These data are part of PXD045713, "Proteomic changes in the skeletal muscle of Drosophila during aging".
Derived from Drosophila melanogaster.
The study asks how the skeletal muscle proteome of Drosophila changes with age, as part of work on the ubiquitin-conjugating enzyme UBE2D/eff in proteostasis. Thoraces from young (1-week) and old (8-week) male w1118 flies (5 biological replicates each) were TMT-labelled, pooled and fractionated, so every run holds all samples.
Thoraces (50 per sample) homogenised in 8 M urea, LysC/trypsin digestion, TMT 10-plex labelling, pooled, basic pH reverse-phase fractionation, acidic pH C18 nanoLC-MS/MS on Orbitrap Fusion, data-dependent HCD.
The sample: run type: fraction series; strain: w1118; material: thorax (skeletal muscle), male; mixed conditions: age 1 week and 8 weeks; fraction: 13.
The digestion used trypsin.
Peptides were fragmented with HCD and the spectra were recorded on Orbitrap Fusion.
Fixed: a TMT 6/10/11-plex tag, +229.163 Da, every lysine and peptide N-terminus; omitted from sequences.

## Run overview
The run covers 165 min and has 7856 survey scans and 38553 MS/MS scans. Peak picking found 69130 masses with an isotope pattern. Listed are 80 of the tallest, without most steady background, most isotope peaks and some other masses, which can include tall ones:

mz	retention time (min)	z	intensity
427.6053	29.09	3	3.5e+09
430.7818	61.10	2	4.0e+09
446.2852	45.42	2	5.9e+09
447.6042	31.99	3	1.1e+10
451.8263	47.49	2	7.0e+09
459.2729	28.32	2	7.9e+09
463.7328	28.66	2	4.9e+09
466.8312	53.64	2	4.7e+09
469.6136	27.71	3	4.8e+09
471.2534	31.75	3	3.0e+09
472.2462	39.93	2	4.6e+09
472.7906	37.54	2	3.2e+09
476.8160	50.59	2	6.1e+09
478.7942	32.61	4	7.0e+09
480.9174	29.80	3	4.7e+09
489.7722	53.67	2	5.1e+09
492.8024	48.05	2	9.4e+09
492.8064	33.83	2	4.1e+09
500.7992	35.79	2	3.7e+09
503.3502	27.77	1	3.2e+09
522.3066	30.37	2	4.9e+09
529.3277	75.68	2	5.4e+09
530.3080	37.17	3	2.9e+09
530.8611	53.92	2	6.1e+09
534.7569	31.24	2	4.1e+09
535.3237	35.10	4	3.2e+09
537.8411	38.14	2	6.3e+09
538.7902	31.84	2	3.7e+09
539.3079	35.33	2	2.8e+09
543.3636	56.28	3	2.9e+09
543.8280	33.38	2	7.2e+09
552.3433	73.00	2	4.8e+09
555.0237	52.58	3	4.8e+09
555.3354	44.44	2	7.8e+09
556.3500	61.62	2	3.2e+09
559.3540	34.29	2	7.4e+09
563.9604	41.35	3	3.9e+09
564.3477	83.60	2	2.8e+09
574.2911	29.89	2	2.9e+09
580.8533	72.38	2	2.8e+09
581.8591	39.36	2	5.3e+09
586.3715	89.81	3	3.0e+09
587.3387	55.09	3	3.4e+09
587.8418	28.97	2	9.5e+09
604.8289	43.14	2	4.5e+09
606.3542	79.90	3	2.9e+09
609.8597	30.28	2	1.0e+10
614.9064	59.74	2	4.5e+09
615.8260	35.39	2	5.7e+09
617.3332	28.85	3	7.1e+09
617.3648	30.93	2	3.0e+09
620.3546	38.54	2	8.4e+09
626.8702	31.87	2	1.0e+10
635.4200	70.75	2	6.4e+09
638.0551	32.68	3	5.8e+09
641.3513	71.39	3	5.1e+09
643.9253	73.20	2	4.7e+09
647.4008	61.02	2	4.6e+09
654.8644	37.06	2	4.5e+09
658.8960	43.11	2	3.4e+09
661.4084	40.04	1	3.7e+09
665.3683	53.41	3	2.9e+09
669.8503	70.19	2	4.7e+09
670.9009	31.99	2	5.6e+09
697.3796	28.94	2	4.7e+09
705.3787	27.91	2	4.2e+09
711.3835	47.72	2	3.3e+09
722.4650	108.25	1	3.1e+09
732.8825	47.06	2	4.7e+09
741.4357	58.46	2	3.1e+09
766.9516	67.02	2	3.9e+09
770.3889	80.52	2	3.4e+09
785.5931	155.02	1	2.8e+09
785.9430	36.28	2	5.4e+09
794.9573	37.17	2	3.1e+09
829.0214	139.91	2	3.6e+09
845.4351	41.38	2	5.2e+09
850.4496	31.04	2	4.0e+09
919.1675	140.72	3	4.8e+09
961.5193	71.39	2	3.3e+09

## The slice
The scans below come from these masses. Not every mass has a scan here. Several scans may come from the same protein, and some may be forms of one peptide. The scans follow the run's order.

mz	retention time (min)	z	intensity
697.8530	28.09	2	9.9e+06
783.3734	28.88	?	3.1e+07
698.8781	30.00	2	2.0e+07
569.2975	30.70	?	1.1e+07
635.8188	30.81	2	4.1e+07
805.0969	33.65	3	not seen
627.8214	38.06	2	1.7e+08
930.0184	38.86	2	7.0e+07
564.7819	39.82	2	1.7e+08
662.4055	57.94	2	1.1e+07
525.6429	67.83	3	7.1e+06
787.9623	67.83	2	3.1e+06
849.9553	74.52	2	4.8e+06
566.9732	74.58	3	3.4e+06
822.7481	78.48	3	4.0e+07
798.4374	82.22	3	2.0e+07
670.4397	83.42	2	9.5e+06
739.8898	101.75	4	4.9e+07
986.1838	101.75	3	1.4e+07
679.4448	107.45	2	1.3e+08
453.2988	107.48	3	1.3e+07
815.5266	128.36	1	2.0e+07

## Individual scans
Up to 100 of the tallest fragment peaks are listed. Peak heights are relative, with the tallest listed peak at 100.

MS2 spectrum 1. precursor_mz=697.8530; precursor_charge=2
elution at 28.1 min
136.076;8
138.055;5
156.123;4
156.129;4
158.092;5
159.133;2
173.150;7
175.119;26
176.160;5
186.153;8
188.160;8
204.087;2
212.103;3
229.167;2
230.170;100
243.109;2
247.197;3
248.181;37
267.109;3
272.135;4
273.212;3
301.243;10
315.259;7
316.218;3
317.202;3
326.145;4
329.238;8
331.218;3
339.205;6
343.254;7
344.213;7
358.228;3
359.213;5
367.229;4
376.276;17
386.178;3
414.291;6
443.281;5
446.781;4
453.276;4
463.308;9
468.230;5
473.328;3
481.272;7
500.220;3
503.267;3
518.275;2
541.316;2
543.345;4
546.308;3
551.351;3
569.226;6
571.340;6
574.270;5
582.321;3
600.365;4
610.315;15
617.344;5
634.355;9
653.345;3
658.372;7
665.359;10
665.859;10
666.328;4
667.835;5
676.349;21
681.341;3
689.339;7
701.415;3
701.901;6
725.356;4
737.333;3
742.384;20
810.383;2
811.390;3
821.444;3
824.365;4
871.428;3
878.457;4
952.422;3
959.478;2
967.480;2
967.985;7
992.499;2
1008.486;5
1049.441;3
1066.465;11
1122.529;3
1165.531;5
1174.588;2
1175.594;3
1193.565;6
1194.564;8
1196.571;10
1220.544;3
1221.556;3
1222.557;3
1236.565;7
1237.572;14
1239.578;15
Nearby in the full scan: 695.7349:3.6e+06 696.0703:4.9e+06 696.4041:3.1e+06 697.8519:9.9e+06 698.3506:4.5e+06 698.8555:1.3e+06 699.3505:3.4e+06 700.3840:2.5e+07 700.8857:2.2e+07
Peaks accounted for: 175.12 -> y1 +R | 574.27 -> y5 | 737.33 -> y6 +Y | 824.37 -> y7 +S | 952.42 -> y8 +Q | 1066.47 -> y9 +N | 329.24 -> b1 +V | 443.28 -> b2 +N | 571.34 -> b3 +Q | 658.37 -> b4 +S | 878.46 -> b6 +YG | 992.50 -> b7 +N | 158.09 -> y1-NH3 | 272.14 -> y2-NH3 | 386.18 -> y3-NH3 | 500.22 -> y4-NH3 | 1049.44 -> y9-NH3 | 301.24 -> a1 | 543.35 -> a3 | 689.34 -> precursor-NH3++ | 136.08 -> Y immonium | 230.17 -> cleaved tag
ID: VNQSYGNNNR (near certain, 99%)

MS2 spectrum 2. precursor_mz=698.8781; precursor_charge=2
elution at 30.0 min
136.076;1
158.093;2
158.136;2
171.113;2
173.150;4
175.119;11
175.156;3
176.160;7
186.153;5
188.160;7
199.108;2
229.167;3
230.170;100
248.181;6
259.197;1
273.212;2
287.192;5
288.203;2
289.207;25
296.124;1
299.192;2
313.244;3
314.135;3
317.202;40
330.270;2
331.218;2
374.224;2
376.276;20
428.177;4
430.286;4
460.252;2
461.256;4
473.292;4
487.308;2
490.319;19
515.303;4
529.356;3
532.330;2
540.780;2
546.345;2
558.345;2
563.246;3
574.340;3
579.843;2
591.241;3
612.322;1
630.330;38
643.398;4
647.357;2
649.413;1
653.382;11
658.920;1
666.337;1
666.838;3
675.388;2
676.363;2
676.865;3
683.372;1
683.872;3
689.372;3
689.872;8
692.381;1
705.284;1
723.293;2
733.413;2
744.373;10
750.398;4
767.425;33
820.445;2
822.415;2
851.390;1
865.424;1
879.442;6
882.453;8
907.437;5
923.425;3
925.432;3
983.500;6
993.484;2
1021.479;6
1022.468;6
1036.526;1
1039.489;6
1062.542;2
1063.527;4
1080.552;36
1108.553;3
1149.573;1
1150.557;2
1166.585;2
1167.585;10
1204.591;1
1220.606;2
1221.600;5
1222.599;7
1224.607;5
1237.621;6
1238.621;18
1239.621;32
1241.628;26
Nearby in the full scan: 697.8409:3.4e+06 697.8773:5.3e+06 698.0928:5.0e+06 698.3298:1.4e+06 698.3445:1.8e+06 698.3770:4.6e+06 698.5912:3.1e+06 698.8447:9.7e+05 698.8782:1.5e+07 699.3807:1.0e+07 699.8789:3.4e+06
Peaks accounted for: 376.28 -> y1 +K | 490.32 -> y2 +N | 653.38 -> y3 +Y | 767.43 -> y4 +N | 882.45 -> y5 +D | 983.50 -> y6 +T | 1080.55 -> y7 +P | 540.78 -> y7++ | 317.20 -> b1 +S | 515.30 -> b3 +PT | 630.33 -> b4 +D | 744.37 -> b5 +N | 907.44 -> b6 +Y | 1021.48 -> b7 +N | 473.29 -> y2-NH3 | 750.40 -> y4-NH3 | 865.42 -> y5-NH3 | 1062.54 -> y7-H2O | 1063.53 -> y7-NH3 | 612.32 -> b4-H2O | 289.21 -> a1 | 487.31 -> a3 | 879.44 -> a6 | 993.48 -> a7 | 689.87 -> precursor-H2O++ | 171.11 -> int PT-CO | 199.11 -> int PT | 296.12 -> int PTD-H2O | 314.14 -> int PTD | 428.18 -> int PTDN | 591.24 -> int PTDNY | 705.28 -> int PTDNYN | 136.08 -> Y immonium | 230.17 -> cleaved tag
ID: SPTDNYNK (near certain, 99%)

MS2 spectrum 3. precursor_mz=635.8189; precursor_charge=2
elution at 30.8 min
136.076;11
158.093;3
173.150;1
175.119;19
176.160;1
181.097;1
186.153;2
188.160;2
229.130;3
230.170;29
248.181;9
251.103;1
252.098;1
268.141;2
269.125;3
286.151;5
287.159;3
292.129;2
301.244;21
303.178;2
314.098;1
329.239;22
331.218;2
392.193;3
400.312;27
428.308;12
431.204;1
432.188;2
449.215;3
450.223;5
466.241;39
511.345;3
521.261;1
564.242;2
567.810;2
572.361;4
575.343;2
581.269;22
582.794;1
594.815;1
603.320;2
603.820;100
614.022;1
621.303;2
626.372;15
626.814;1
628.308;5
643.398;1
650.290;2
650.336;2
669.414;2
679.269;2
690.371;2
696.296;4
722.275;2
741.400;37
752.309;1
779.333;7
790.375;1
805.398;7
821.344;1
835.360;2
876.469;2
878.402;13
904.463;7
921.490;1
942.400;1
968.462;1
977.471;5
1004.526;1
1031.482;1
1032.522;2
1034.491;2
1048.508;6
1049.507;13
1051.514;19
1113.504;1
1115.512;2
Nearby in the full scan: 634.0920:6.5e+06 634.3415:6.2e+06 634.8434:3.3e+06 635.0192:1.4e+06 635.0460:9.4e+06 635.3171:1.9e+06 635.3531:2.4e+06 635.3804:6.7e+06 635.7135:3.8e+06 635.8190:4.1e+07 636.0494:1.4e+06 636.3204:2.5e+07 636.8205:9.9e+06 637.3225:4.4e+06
Peaks accounted for: 175.12 -> y1 +R | 303.18 -> y2 +Q | 466.24 -> y3 +Y | 581.27 -> y4 +D | 696.30 -> y5 +D | 942.40 -> y7 +VM(+15.99) | 329.24 -> b1 +V | 428.31 -> b2 +V | 575.34 -> b3 +M(+15.99) | 690.37 -> b4 +D | 805.40 -> b5 +D | 968.46 -> b6 +Y | 158.09 -> y1-NH3 | 286.15 -> y2-NH3 | 449.22 -> y3-NH3 | 564.24 -> y4-NH3 | 679.27 -> y5-NH3 | 779.33 -> y6-CH4SO | 878.40 -> y7-CH4SO | 511.35 -> b3-CH4SO | 626.37 -> b4-CH4SO | 741.40 -> b5-CH4SO | 904.46 -> b6-CH4SO | 1032.52 -> b7-CH4SO | 301.24 -> a1 | 400.31 -> a2 | 603.82 -> precursor-CH4SO++ | 626.81 -> precursor-H2O++ | 136.08 -> Y immonium | 230.17 -> cleaved tag
ID: VVM(+15.99)DDYQR (near certain, 99%)

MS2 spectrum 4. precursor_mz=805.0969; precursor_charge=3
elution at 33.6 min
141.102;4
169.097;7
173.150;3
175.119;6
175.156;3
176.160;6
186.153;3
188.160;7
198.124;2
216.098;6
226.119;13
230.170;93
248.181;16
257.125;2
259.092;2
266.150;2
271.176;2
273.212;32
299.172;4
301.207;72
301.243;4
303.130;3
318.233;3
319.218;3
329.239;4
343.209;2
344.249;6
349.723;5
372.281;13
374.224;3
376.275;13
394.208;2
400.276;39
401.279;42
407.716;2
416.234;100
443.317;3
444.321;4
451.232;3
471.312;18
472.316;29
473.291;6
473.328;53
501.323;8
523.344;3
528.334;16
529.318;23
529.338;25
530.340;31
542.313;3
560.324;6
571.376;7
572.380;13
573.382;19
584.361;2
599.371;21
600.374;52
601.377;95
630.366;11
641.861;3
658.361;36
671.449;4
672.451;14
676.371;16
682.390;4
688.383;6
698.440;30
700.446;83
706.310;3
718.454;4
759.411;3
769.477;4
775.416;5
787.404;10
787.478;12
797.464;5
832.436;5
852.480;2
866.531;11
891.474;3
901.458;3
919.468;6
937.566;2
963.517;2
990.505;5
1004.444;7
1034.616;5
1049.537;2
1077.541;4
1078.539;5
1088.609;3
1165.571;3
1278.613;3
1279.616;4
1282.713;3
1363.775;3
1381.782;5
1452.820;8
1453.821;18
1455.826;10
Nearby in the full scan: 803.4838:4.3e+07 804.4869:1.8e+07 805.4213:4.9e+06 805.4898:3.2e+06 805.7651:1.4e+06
Peaks accounted for: 376.28 -> y1 +K | 473.33 -> y2 +P | 698.44 -> y4 +PQ | 349.72 -> y4++ | 769.48 -> y5 +A | 866.53 -> y6 +P | 937.57 -> y7 +A | 1034.62 -> y8 +P | 374.22 -> b2 +GS | 473.29 -> b3 +V | 560.32 -> b4 +S | 688.38 -> b6 +AG | 775.42 -> b7 +S | 832.44 -> b8 +G | 919.47 -> b9 +S | 990.51 -> b10 +A | 1077.54 -> b11 +S | 1278.61 -> b13 +SN | 584.36 -> y3-NH3 | 542.31 -> b4-H2O | 901.46 -> b9-H2O | 891.47 -> a9 | 1049.54 -> a11 | 216.10 -> int SAG | 266.15 -> int PAP | 303.13 -> int SNT | 394.21 -> int PAPQ | 230.17 -> cleaved tag | 1078.54 -> b11 13C | 1279.62 -> b13 13C
ID: GSVSAGSGSASSNTPAPAPQPK (near certain, 99%)

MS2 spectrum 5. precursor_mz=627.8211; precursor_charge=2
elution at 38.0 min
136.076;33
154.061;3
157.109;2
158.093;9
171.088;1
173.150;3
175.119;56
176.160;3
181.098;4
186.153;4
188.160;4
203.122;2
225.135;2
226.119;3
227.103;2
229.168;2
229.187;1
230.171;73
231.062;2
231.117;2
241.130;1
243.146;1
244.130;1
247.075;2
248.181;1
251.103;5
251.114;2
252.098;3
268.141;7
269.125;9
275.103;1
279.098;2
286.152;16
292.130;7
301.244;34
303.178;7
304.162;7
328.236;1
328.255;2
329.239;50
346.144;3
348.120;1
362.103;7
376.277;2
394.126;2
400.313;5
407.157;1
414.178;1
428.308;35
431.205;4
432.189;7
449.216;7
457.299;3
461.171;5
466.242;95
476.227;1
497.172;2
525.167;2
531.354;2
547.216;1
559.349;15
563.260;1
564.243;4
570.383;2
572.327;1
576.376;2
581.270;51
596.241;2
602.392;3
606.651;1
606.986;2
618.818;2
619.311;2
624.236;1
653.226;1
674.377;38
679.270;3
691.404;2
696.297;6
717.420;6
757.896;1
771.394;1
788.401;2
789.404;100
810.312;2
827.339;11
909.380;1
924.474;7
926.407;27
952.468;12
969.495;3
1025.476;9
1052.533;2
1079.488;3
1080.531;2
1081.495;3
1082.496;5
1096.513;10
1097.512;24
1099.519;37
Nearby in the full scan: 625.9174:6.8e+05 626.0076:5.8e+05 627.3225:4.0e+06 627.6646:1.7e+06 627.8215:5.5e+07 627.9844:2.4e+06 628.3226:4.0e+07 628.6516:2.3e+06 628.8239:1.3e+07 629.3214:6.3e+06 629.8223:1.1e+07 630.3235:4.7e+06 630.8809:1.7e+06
Against scan 3, this peptide measures about 16.00 Da lighter. Shared peaks include scan 3's b1, b2, y1, y2, y3, y4 and y5. Shifted by that mass: that scan's b3 to 559.35, b4 to 674.38, b5 to 789.40, b6 to 952.47, y7 to 926.41.
Peaks accounted for: 175.12 -> y1 +R | 303.18 -> y2 +Q | 466.24 -> y3 +Y | 581.27 -> y4 +D | 696.30 -> y5 +D | 827.34 -> y6 +M | 926.41 -> y7 +V | 329.24 -> b1 +V | 428.31 -> b2 +V | 559.35 -> b3 +M | 674.38 -> b4 +D | 789.40 -> b5 +D | 952.47 -> b6 +Y | 1080.53 -> b7 +Q | 157.11 -> y1-H2O | 158.09 -> y1-NH3 | 286.15 -> y2-NH3 | 449.22 -> y3-NH3 | 563.26 -> y4-H2O | 564.24 -> y4-NH3 | 679.27 -> y5-NH3 | 810.31 -> y6-NH3 | 909.38 -> y7-NH3 | 771.39 -> b5-H2O | 301.24 -> a1 | 400.31 -> a2 | 531.35 -> a3 | 924.47 -> a6 | 1052.53 -> a7 | 618.82 -> precursor-H2O++ | 619.31 -> precursor-NH3++ | 203.12 -> int VM-CO | 231.06 -> int DD | 231.12 -> int VM | 247.08 -> int MD | 251.10 -> int DY-CO | 279.10 -> int DY | 292.13 -> int YQ | 346.14 -> int VMD | 362.10 -> int MDD | 394.13 -> int DDY | 407.16 -> int DYQ | 461.17 -> int VMDD | 525.17 -> int MDDY | 136.08 -> Y immonium | 230.17 -> cleaved tag
ID: VVMDDYQR (near certain, 99%)

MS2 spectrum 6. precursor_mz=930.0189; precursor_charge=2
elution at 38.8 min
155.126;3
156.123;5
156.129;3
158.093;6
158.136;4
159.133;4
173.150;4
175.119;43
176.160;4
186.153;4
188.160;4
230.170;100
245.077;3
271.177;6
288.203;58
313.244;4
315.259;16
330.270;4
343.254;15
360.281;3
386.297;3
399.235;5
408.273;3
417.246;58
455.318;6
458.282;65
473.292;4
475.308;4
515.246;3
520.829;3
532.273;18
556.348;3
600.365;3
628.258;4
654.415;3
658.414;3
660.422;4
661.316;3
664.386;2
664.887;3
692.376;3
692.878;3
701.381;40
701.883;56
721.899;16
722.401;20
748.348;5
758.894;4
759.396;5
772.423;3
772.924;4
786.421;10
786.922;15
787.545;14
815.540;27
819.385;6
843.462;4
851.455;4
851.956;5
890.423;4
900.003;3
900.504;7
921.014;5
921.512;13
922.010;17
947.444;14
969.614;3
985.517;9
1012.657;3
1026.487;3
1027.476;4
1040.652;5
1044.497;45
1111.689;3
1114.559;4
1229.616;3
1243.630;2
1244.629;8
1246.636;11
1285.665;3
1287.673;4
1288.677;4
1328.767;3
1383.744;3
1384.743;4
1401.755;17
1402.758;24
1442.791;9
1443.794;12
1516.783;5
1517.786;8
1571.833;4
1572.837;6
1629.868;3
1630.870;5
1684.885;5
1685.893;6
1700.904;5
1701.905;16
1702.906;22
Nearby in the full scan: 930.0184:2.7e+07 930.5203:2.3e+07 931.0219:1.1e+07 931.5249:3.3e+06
Peaks accounted for: 175.12 -> y1 +R | 288.20 -> y2 +L | 417.25 -> y3 +E | 532.27 -> y4 +D | 661.32 -> y5 +E | 748.35 -> y6 +S | 819.39 -> y7 +A | 890.42 -> y8 +A | 947.44 -> y9 +G | 1044.50 -> y10 +P | 1401.76 -> y11 +K | 701.38 -> y11++ | 1516.78 -> y12 +D | 758.89 -> y12++ | 343.25 -> b1 +I | 458.28 -> b2 +D | 815.54 -> b3 +K | 969.61 -> b5 +PG | 1040.65 -> b6 +A | 520.83 -> b6++ | 1111.69 -> b7 +A | 556.35 -> b7++ | 664.39 -> b9++ +SE | 1442.79 -> b10 +D | 721.90 -> b10++ | 1571.83 -> b11 +E | 786.42 -> b11++ | 158.09 -> y1-NH3 | 271.18 -> y2-NH3 | 399.24 -> y3-H2O | 515.25 -> y4-NH3 | 1026.49 -> y10-H2O | 1027.48 -> y10-NH3 | 1383.74 -> y11-H2O | 692.38 -> y11-H2O++ | 315.26 -> a1 | 787.55 -> a3 | 1012.66 -> a6 | 921.01 -> precursor-H2O++ | 921.51 -> precursor-NH3++ | 245.08 -> int ED | 455.32 -> int KP | 473.29 -> int DK | 230.17 -> cleaved tag | 664.89 -> b9++ 13C | 692.88 -> y11-H2O++ 13C | 701.88 -> y11++ 13C | 722.40 -> b10++ 13C | 759.40 -> y12++ 13C | 786.92 -> b11++ 13C | 922.01 -> precursor-NH3++ 13C | 1384.74 -> y11-H2O 13C | 1402.76 -> y11 13C | 1443.79 -> b10 13C | 1517.79 -> y12 13C | 1572.84 -> b11 13C
ID: IDKPGAASEDELR (near certain, 99%)

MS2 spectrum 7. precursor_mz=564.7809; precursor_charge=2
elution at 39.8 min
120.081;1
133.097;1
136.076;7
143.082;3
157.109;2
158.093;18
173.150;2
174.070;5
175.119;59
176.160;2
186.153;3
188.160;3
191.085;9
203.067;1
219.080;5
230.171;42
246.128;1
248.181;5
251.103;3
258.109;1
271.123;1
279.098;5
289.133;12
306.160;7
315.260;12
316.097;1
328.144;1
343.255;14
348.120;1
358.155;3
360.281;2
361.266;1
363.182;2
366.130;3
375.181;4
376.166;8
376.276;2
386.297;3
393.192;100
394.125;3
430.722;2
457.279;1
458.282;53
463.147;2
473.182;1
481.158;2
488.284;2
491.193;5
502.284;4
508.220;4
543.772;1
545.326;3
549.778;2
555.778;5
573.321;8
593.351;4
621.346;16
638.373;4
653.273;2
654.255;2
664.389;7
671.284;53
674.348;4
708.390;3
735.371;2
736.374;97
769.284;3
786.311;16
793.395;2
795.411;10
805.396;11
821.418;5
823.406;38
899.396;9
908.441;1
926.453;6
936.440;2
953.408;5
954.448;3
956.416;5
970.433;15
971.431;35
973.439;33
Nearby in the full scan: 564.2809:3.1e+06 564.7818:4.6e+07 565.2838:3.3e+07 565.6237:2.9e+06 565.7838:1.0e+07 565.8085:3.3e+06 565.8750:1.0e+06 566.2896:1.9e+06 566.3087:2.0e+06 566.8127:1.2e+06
Peaks accounted for: 175.12 -> y1 +R | 306.16 -> y2 +M | 393.19 -> y3 +S | 508.22 -> y4 +D | 671.28 -> y5 +Y | 786.31 -> y6 +D | 343.26 -> b1 +L | 458.28 -> b2 +D | 621.35 -> b3 +Y | 736.37 -> b4 +D | 823.41 -> b5 +S | 954.45 -> b6 +M | 157.11 -> y1-H2O | 158.09 -> y1-NH3 | 289.13 -> y2-NH3 | 375.18 -> y3-H2O | 376.17 -> y3-NH3 | 491.19 -> y4-NH3 | 653.27 -> y5-H2O | 654.26 -> y5-NH3 | 769.28 -> y6-NH3 | 805.40 -> b5-H2O | 936.44 -> b6-H2O | 315.26 -> a1 | 593.35 -> a3 | 795.41 -> a5 | 926.45 -> a6 | 555.78 -> precursor-H2O++ | 191.09 -> int SM-CO | 203.07 -> int DS | 219.08 -> int SM | 251.10 -> int DY-CO | 279.10 -> int DY | 348.12 -> int YDS-H2O | 366.13 -> int YDS | 394.13 -> int DYD | 481.16 -> int DYDS | 136.08 -> Y immonium | 230.17 -> cleaved tag
ID: LDYDSMR (near certain, 99%)

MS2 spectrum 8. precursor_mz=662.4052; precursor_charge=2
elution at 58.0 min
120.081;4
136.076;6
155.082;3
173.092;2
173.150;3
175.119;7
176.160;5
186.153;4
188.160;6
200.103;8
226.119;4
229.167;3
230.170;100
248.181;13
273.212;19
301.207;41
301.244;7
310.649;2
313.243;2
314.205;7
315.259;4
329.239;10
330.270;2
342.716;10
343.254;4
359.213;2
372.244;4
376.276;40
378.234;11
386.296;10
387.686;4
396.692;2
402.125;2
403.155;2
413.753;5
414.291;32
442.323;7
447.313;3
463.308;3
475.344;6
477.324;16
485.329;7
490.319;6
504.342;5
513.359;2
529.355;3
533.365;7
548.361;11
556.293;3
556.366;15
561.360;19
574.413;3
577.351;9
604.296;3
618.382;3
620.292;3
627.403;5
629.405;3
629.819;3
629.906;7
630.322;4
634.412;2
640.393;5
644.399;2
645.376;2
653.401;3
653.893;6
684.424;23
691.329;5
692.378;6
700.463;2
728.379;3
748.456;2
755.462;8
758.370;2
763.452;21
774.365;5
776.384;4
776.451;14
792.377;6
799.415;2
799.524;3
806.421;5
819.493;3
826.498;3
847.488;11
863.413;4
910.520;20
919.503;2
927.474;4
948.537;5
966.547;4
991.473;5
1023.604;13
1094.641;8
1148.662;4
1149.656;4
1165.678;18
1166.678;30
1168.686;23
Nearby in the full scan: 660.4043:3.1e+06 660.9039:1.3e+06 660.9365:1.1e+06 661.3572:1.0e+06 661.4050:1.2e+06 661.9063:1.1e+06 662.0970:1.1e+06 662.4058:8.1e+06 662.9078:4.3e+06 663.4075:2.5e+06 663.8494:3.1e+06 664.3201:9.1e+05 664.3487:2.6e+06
Peaks accounted for: 376.28 -> y1 +K | 477.32 -> y2 +T | 548.36 -> y3 +A | 763.45 -> y5 +TN | 910.52 -> y6 +F | 1023.60 -> y7 +L | 301.21 -> b1 +A | 414.29 -> b2 +L | 561.36 -> b3 +F | 776.45 -> b5 +TN | 847.49 -> b6 +A | 948.54 -> b7 +T | 645.38 -> y4-NH3 | 644.40 -> b4-H2O | 273.21 -> a1 | 386.30 -> a2 | 533.37 -> a3 | 748.46 -> a5 | 819.49 -> a6 | 653.40 -> precursor-H2O++ | 653.89 -> precursor-NH3++ | 120.08 -> F immonium | 230.17 -> cleaved tag
ID: ALFTNATK (near certain, 98%)

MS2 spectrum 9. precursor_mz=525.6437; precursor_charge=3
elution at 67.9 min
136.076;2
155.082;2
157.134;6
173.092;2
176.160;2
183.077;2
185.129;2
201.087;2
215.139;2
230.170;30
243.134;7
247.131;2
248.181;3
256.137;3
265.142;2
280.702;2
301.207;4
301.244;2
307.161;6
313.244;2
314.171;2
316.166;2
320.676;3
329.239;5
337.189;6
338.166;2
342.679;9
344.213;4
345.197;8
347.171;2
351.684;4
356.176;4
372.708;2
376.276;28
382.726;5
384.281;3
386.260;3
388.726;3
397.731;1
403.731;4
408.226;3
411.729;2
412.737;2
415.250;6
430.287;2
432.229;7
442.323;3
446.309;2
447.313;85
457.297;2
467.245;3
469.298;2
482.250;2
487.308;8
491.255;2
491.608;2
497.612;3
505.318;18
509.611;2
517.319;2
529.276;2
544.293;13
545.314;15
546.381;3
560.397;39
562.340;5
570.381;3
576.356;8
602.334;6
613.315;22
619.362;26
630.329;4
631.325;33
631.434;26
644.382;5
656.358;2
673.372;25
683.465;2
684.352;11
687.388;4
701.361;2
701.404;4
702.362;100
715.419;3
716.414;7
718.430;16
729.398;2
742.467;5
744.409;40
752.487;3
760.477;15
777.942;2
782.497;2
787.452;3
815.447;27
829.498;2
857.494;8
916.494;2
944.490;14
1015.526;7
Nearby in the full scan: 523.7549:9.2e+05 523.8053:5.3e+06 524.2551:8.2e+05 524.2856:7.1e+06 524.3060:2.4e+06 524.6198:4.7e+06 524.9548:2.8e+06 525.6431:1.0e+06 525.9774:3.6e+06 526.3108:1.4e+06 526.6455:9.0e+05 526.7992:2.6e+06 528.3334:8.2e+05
Peaks accounted for: 376.28 -> y1 +K | 505.32 -> y2 +E | 619.36 -> y3 +N | 718.43 -> y4 +V | 345.20 -> b1 +D | 432.23 -> b2 +S | 545.31 -> b3 +L | 673.37 -> b4 +Q | 744.41 -> b5 +A | 857.49 -> b6 +I | 487.31 -> y2-H2O | 602.33 -> y3-NH3 | 701.40 -> y4-NH3 | 517.32 -> a3 | 716.41 -> a5 | 829.50 -> a6 | 230.17 -> cleaved tag
ID: DSLQAIVNEK (near certain, 99%)

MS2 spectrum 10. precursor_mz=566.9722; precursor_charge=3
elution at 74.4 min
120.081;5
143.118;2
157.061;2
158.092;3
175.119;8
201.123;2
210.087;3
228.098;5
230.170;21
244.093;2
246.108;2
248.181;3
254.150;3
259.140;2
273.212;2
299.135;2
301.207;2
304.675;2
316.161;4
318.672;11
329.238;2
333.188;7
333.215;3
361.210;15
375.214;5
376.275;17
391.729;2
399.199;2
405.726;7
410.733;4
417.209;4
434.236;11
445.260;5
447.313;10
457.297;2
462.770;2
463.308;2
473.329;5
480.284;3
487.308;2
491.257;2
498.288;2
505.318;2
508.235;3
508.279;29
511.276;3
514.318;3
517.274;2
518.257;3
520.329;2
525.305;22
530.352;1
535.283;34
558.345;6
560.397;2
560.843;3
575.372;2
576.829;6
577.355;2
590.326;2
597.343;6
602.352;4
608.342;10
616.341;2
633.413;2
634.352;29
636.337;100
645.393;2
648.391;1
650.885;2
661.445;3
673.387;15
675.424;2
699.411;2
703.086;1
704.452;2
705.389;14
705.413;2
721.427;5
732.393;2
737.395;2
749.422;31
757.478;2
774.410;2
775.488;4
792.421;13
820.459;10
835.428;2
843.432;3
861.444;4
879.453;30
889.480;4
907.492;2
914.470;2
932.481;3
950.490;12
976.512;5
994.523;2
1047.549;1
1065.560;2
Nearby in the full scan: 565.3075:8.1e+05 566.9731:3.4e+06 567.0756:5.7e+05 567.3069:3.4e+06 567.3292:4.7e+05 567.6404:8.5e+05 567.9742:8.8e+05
Peaks accounted for: 175.12 -> y1 +R | 333.19 -> y3 +GT | 434.24 -> y4 +T | 535.28 -> y5 +T | 634.35 -> y6 +V | 705.39 -> y7 +A | 792.42 -> y8 +S | 879.45 -> y9 +S | 950.49 -> y10 +A | 361.21 -> b1 +M | 508.28 -> b2 +F | 636.34 -> b3 +Q | 749.42 -> b4 +I | 820.46 -> b5 +A | 907.49 -> b6 +S | 994.52 -> b7 +S | 1065.56 -> b8 +A | 158.09 -> y1-NH3 | 259.14 -> y2-NH3 | 316.16 -> y3-NH3 | 417.21 -> y4-NH3 | 517.27 -> y5-H2O | 518.26 -> y5-NH3 | 616.34 -> y6-H2O | 774.41 -> y8-H2O | 861.44 -> y9-H2O | 932.48 -> y10-H2O | 732.39 -> b4-NH3 | 889.48 -> b6-H2O | 976.51 -> b7-H2O | 1047.55 -> b8-H2O | 333.22 -> a1 | 480.28 -> a2 | 608.34 -> a3 | 721.43 -> a4 | 201.12 -> int VT | 228.10 -> int ASS-H2O | 246.11 -> int ASS | 120.08 -> F immonium | 230.17 -> cleaved tag
ID: MFQIASSAVTTGTR (near certain, 99%)

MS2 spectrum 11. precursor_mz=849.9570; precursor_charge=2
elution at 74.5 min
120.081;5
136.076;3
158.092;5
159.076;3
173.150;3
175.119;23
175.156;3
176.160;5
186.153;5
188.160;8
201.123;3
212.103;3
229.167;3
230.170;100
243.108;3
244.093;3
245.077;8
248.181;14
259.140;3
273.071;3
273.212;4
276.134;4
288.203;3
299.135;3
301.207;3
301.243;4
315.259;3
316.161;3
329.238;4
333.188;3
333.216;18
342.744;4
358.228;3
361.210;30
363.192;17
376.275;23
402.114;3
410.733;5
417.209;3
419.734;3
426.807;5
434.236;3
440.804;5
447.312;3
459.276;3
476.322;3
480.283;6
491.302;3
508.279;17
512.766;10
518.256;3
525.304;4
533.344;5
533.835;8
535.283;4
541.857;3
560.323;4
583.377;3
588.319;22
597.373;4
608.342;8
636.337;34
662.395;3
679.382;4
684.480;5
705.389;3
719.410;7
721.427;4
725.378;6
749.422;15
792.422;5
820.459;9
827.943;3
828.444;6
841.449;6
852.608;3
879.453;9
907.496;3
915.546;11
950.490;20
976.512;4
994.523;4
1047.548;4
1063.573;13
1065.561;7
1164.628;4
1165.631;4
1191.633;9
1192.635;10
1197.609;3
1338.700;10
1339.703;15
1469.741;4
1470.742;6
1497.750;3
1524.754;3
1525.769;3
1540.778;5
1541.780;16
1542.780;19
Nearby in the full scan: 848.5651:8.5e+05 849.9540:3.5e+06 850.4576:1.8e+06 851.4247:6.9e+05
Same neutral mass as scan 10, at another charge and at about the same time. Shared peaks include that scan's y1, y3, y4, y5, y7, y8, y9 and y10.
Peaks accounted for: 175.12 -> y1 +R | 333.19 -> y3 +GT | 434.24 -> y4 +T | 535.28 -> y5 +T | 705.39 -> y7 +AV | 792.42 -> y8 +S | 879.45 -> y9 +S | 950.49 -> y10 +A | 1063.57 -> y11 +I | 1191.63 -> y12 +Q | 1338.70 -> y13 +F | 361.21 -> b1 +M | 508.28 -> b2 +F | 636.34 -> b3 +Q | 749.42 -> b4 +I | 820.46 -> b5 +A | 907.50 -> b6 +S | 994.52 -> b7 +S | 1065.56 -> b8 +A | 1164.63 -> b9 +V | 158.09 -> y1-NH3 | 259.14 -> y2-NH3 | 316.16 -> y3-NH3 | 417.21 -> y4-NH3 | 518.26 -> y5-NH3 | 976.51 -> b7-H2O | 1047.55 -> b8-H2O | 333.22 -> a1 | 480.28 -> a2 | 608.34 -> a3 | 721.43 -> a4 | 841.45 -> precursor-NH3++ | 120.08 -> F immonium | 230.17 -> cleaved tag | 1165.63 -> b9 13C | 1192.64 -> y12 13C | 1339.70 -> y13 13C
ID: MFQIASSAVTTGTR (near certain, 99%)

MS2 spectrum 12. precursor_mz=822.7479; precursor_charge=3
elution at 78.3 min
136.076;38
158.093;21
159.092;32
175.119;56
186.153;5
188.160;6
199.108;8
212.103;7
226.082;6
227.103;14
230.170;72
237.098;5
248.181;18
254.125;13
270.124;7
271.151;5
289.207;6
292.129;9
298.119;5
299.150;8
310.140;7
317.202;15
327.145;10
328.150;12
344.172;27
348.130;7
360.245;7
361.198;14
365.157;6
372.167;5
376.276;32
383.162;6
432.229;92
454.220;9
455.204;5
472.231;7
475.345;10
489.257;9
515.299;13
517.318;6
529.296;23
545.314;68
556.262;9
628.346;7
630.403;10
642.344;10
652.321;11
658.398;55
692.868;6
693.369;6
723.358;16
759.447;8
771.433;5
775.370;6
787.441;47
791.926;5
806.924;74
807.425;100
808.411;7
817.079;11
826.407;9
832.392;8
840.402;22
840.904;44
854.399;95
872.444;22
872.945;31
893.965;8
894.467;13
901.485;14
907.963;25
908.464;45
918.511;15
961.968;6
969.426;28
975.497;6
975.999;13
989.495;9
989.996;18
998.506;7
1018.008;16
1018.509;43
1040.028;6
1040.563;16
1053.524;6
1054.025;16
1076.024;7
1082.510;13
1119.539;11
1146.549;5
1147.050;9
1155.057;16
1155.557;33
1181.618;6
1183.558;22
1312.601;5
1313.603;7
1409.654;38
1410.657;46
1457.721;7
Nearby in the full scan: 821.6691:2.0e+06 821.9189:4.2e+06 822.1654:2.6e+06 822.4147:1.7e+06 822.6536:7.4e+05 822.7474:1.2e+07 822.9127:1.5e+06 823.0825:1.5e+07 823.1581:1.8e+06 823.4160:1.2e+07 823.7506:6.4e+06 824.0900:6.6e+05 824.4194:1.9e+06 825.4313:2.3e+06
Peaks accounted for: 175.12 -> y1 +R | 361.20 -> y2 +W | 489.26 -> y3 +Q | 652.32 -> y4 +Y | 723.36 -> y5 +A | 854.40 -> y6 +M | 969.43 -> y7 +D | 1082.51 -> y8 +I | 1183.56 -> y9 +T | 1312.60 -> y10 +E | 1409.65 -> y11 +P | 840.40 -> y13++ +NR | 1018.01 -> y16++ +LIE | 317.20 -> b1 +S | 432.23 -> b2 +D | 545.31 -> b3 +L | 658.40 -> b4 +I | 787.44 -> b5 +E | 901.49 -> b6 +N | 529.30 -> b7++ +R | 642.34 -> b9++ +PE | 692.87 -> b10++ +T | 806.92 -> b12++ +ID | 872.44 -> b13++ +M | 907.96 -> b14++ +A | 989.50 -> b15++ +Y | 1053.52 -> b16++ +Q | 158.09 -> y1-NH3 | 344.17 -> y2-NH3 | 472.23 -> y3-NH3 | 1040.56 -> b7-NH3 | 289.21 -> a1 | 517.32 -> a3 | 630.40 -> a4 | 759.45 -> a5 | 817.08 -> precursor-NH3+++ | 199.11 -> int PE-CO | 227.10 -> int PE | 271.15 -> int NR | 292.13 -> int YQ | 310.14 -> int PET-H2O | 328.15 -> int PET | 556.26 -> int PETID | 136.08 -> Y immonium | 159.09 -> W immonium | 230.17 -> cleaved tag | 693.37 -> b10++ 13C | 807.43 -> b12++ 13C | 840.90 -> y13++ 13C | 872.95 -> b13++ 13C | 908.46 -> b14++ 13C | 990.00 -> b15++ 13C | 1313.60 -> y10 13C | 1410.66 -> y11 13C
ID: SDLIENRPETIDMAYQWR (near certain, 99%)

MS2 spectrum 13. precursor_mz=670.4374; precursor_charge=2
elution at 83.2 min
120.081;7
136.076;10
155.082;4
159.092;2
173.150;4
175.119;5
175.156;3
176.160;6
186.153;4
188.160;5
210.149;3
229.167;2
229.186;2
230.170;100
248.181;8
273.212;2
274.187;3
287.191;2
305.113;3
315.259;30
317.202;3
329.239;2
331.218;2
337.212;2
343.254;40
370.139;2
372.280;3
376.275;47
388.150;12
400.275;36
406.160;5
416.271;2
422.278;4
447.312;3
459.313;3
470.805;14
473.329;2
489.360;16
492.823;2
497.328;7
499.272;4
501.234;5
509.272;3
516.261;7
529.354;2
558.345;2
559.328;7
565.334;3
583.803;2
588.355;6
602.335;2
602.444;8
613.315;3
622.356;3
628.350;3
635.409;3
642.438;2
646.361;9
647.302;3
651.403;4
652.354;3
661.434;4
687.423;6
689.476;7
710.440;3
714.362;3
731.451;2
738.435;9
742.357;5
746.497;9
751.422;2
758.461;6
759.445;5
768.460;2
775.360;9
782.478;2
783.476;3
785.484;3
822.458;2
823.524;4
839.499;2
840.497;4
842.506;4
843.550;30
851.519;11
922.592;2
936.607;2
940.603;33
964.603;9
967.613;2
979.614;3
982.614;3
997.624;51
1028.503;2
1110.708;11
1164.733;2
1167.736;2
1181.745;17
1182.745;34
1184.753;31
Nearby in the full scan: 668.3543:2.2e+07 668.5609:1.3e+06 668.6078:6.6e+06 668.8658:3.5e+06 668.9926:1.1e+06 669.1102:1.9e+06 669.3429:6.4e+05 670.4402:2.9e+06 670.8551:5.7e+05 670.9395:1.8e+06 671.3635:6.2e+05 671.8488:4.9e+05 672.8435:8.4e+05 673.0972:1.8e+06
Peaks accounted for: 376.28 -> y1 +K | 489.36 -> y2 +L | 602.44 -> y3 +L | 689.48 -> y4 +S | 746.50 -> y5 +G | 843.55 -> y6 +P | 422.28 -> y6++ | 940.60 -> y7 +P | 470.81 -> y7++ | 997.62 -> y8 +G | 343.25 -> b1 +L | 400.28 -> b2 +G | 497.33 -> b3 +P | 651.40 -> b5 +PG | 738.44 -> b6 +S | 851.52 -> b7 +L | 964.60 -> b8 +L | 922.59 -> y7-H2O | 979.61 -> y8-H2O | 315.26 -> a1 | 372.28 -> a2 | 710.44 -> a6 | 823.52 -> a7 | 936.61 -> a8 | 661.43 -> precursor-H2O++ | 155.08 -> int GP | 565.33 -> int PPGSLL | 230.17 -> cleaved tag
ID: LGPPGSLLK (near certain, 99%)

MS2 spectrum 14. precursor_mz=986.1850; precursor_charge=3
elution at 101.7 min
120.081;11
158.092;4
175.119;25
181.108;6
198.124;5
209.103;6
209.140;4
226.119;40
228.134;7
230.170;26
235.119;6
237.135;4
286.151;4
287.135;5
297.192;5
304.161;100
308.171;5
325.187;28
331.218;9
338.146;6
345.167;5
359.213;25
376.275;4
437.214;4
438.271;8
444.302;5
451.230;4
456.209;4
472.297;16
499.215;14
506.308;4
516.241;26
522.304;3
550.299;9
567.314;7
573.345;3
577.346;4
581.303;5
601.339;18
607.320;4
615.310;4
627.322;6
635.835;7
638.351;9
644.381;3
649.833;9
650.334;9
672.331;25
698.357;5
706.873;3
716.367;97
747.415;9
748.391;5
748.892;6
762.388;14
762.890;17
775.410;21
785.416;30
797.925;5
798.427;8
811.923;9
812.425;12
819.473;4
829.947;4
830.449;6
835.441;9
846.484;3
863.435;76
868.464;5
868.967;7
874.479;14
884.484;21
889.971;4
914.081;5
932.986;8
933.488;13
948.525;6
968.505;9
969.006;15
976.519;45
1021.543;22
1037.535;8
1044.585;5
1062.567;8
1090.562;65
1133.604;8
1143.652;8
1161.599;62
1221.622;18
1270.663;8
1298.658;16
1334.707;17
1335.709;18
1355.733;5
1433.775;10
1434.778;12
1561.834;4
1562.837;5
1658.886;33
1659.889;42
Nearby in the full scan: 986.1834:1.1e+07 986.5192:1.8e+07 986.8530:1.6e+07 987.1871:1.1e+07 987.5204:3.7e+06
Peaks accounted for: 175.12 -> y1 +R | 304.16 -> y2 +E | 516.24 -> y4 +PD | 615.31 -> y5 +V | 672.33 -> y6 +G | 785.42 -> y7 +I | 884.48 -> y8 +V | 1021.54 -> y9 +H | 1221.62 -> y11 +EA | 1334.71 -> y12 +I | 1433.78 -> y13 +V | 1561.83 -> y14 +Q | 1658.89 -> y15 +P | 829.95 -> y15++ | 359.21 -> b1 +E | 472.30 -> b2 +I | 601.34 -> b3 +E | 716.37 -> b4 +D | 863.44 -> b5 +F | 976.52 -> b6 +L | 1090.56 -> b7 +N | 1161.60 -> b8 +A | 1298.66 -> b9 +H | 649.83 -> b9++ | 698.36 -> b10++ +P | 762.39 -> b11++ +Q | 811.92 -> b12++ +V | 868.46 -> b13++ +I | 932.99 -> b14++ +E | 968.51 -> b15++ +A | 158.09 -> y1-NH3 | 286.15 -> y2-H2O | 287.14 -> y2-NH3 | 499.22 -> y4-NH3 | 889.97 -> y16-NH3++ | 331.22 -> a1 | 444.30 -> a2 | 573.35 -> a3 | 835.44 -> a5 | 948.53 -> a6 | 1062.57 -> a7 | 1133.60 -> a8 | 1270.66 -> a9 | 181.11 -> int AH-CO | 198.12 -> int PQ-CO | 209.10 -> int AH | 209.14 -> int HV-CO | 226.12 -> int PQ | 228.13 -> int LN | 235.12 -> int HP | 237.14 -> int HV | 308.17 -> int AHV | 325.19 -> int PQV | 338.15 -> int EAH | 437.21 -> int EAHV | 438.27 -> int PQVI | 451.23 -> int IEAH | 567.31 -> int PQVIE | 638.35 -> int PQVIEA | 120.08 -> F immonium | 230.17 -> cleaved tag | 650.33 -> b9++ 13C | 762.89 -> b11++ 13C | 812.43 -> b12++ 13C | 830.45 -> y15++ 13C | 868.97 -> b13++ 13C | 933.49 -> b14++ 13C | 969.01 -> b15++ 13C | 1335.71 -> y12 13C | 1434.78 -> y13 13C | 1562.84 -> y14 13C | 1659.89 -> y15 13C
ID: EIEDFLNAHPQVIEAHVIGVPDER (near certain, 99%)

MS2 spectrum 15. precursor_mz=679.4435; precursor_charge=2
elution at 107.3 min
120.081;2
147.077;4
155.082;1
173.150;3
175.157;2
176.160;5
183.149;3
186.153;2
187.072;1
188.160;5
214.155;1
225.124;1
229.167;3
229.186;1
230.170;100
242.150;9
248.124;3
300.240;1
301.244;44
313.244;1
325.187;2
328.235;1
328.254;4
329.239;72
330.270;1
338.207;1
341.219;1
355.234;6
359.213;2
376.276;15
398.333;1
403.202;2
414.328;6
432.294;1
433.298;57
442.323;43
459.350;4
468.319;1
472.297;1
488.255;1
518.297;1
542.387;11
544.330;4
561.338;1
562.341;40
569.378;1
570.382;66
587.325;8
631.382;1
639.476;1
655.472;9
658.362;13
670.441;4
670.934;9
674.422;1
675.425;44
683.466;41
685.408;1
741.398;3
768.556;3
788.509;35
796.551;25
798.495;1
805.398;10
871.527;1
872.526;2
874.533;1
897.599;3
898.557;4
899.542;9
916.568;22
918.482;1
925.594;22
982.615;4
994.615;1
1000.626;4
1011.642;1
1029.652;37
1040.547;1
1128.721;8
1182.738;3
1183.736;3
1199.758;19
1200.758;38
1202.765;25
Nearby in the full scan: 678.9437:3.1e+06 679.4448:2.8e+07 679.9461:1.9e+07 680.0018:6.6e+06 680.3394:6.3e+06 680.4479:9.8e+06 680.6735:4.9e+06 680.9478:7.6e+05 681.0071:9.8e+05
Peaks accounted for: 376.28 -> y1 +K | 433.30 -> y2 +G | 562.34 -> y3 +E | 675.43 -> y4 +L | 788.51 -> y5 +L | 916.57 -> y6 +Q | 1029.65 -> y7 +L | 329.24 -> b1 +V | 442.32 -> b2 +L | 570.38 -> b3 +Q | 683.47 -> b4 +L | 796.55 -> b5 +L | 925.59 -> b6 +E | 982.62 -> b7 +G | 544.33 -> y3-H2O | 898.56 -> y6-H2O | 899.54 -> y6-NH3 | 1011.64 -> y7-H2O | 301.24 -> a1 | 414.33 -> a2 | 542.39 -> a3 | 655.47 -> a4 | 768.56 -> a5 | 897.60 -> a6 | 670.44 -> precursor-H2O++ | 670.93 -> precursor-NH3++ | 187.07 -> int EG | 214.16 -> int LQ-CO | 242.15 -> int LQ | 355.23 -> int LQL | 468.32 -> int LQLL | 230.17 -> cleaved tag
ID: VLQLLEGK (near certain, 99%)

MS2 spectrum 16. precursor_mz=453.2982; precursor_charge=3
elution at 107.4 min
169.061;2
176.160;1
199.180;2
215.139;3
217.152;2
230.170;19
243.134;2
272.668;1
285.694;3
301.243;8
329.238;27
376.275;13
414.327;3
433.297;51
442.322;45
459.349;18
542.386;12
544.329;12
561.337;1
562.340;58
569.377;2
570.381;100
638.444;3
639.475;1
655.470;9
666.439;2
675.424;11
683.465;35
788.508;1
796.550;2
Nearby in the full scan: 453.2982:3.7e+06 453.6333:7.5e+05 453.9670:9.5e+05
The same neutral mass as scan 15, in a different charge state and at about the same time. Shared peaks include that scan's b3, b4, b5, y1, y2, y3, y4 and y5.
Peaks accounted for: 376.28 -> y1 +K | 433.30 -> y2 +G | 217.15 -> y2++ | 562.34 -> y3 +E | 675.42 -> y4 +L | 788.51 -> y5 +L | 329.24 -> b1 +V | 442.32 -> b2 +L | 570.38 -> b3 +Q | 683.47 -> b4 +L | 796.55 -> b5 +L | 544.33 -> y3-H2O | 272.67 -> y3-H2O++ | 666.44 -> b4-NH3 | 301.24 -> a1 | 414.33 -> a2 | 542.39 -> a3 | 655.47 -> a4 | 215.14 -> int LE-CO | 243.13 -> int LE | 230.17 -> cleaved tag
ID: VLQLLEGK (near certain, 99%)

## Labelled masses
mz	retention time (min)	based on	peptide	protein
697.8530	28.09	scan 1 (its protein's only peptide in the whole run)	VNQSYGNNNR	cass (rests on one peptide)
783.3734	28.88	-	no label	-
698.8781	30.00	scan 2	SPTDNYNK	PlexA
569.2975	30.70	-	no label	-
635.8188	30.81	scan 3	VVM(+15.99)DDYQR	Mal-A7
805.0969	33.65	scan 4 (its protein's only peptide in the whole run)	GSVSAGSGSASSNTPAPAPQPK	Iswi (rests on one peptide)
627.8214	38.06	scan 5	VVMDDYQR	Mal-A7
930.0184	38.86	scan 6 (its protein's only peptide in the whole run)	IDKPGAASEDELR	Sar1 (rests on one peptide)
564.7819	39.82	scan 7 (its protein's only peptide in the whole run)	LDYDSMR	Cyp6a20 (rests on one peptide)
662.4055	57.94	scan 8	ALFTNATK	PlexA
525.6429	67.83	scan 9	DSLQAIVNEK	Acsf2
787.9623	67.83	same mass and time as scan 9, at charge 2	DSLQAIVNEK	Acsf2
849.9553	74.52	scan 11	MFQIASSAVTTGTR	PlexA
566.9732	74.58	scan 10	MFQIASSAVTTGTR	PlexA
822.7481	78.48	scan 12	SDLIENRPETIDMAYQWR	Mal-A7
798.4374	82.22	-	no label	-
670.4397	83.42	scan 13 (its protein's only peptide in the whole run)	LGPPGSLLK	Aladin (rests on one peptide)
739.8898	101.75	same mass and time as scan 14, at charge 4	EIEDFLNAHPQVIEAHVIGVPDER	Acsf2
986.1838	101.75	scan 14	EIEDFLNAHPQVIEAHVIGVPDER	Acsf2
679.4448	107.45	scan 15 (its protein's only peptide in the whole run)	VLQLLEGK	3'(2'),5'-bisphosphate nucleotidase 1 (Q9VAG9) (rests on one peptide)
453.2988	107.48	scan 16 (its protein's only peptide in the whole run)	VLQLLEGK	3'(2'),5'-bisphosphate nucleotidase 1 (Q9VAG9) (rests on one peptide)
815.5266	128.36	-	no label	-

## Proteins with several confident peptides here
- Scans 2, 8, 10 and 11: 3 peptides of Plexin A, isoform A (PlexA, Q9V491). These scans cover residues 131-138, 234-247 and 616-623 of its 1945 residues.
- Scans 3, 5 and 12: 2 peptides of alpha-glucosidase (Mal-A7, A1Z7F2). These scans cover residues 273-298 of its 599 residues.
- Scans 9 and 14: 2 peptides of Medium-chain acyl-CoA ligase ACSF2, mitochondrial (Acsf2, Q9VMR6). These scans cover residues 310-319 and 493-516 of its 593 residues.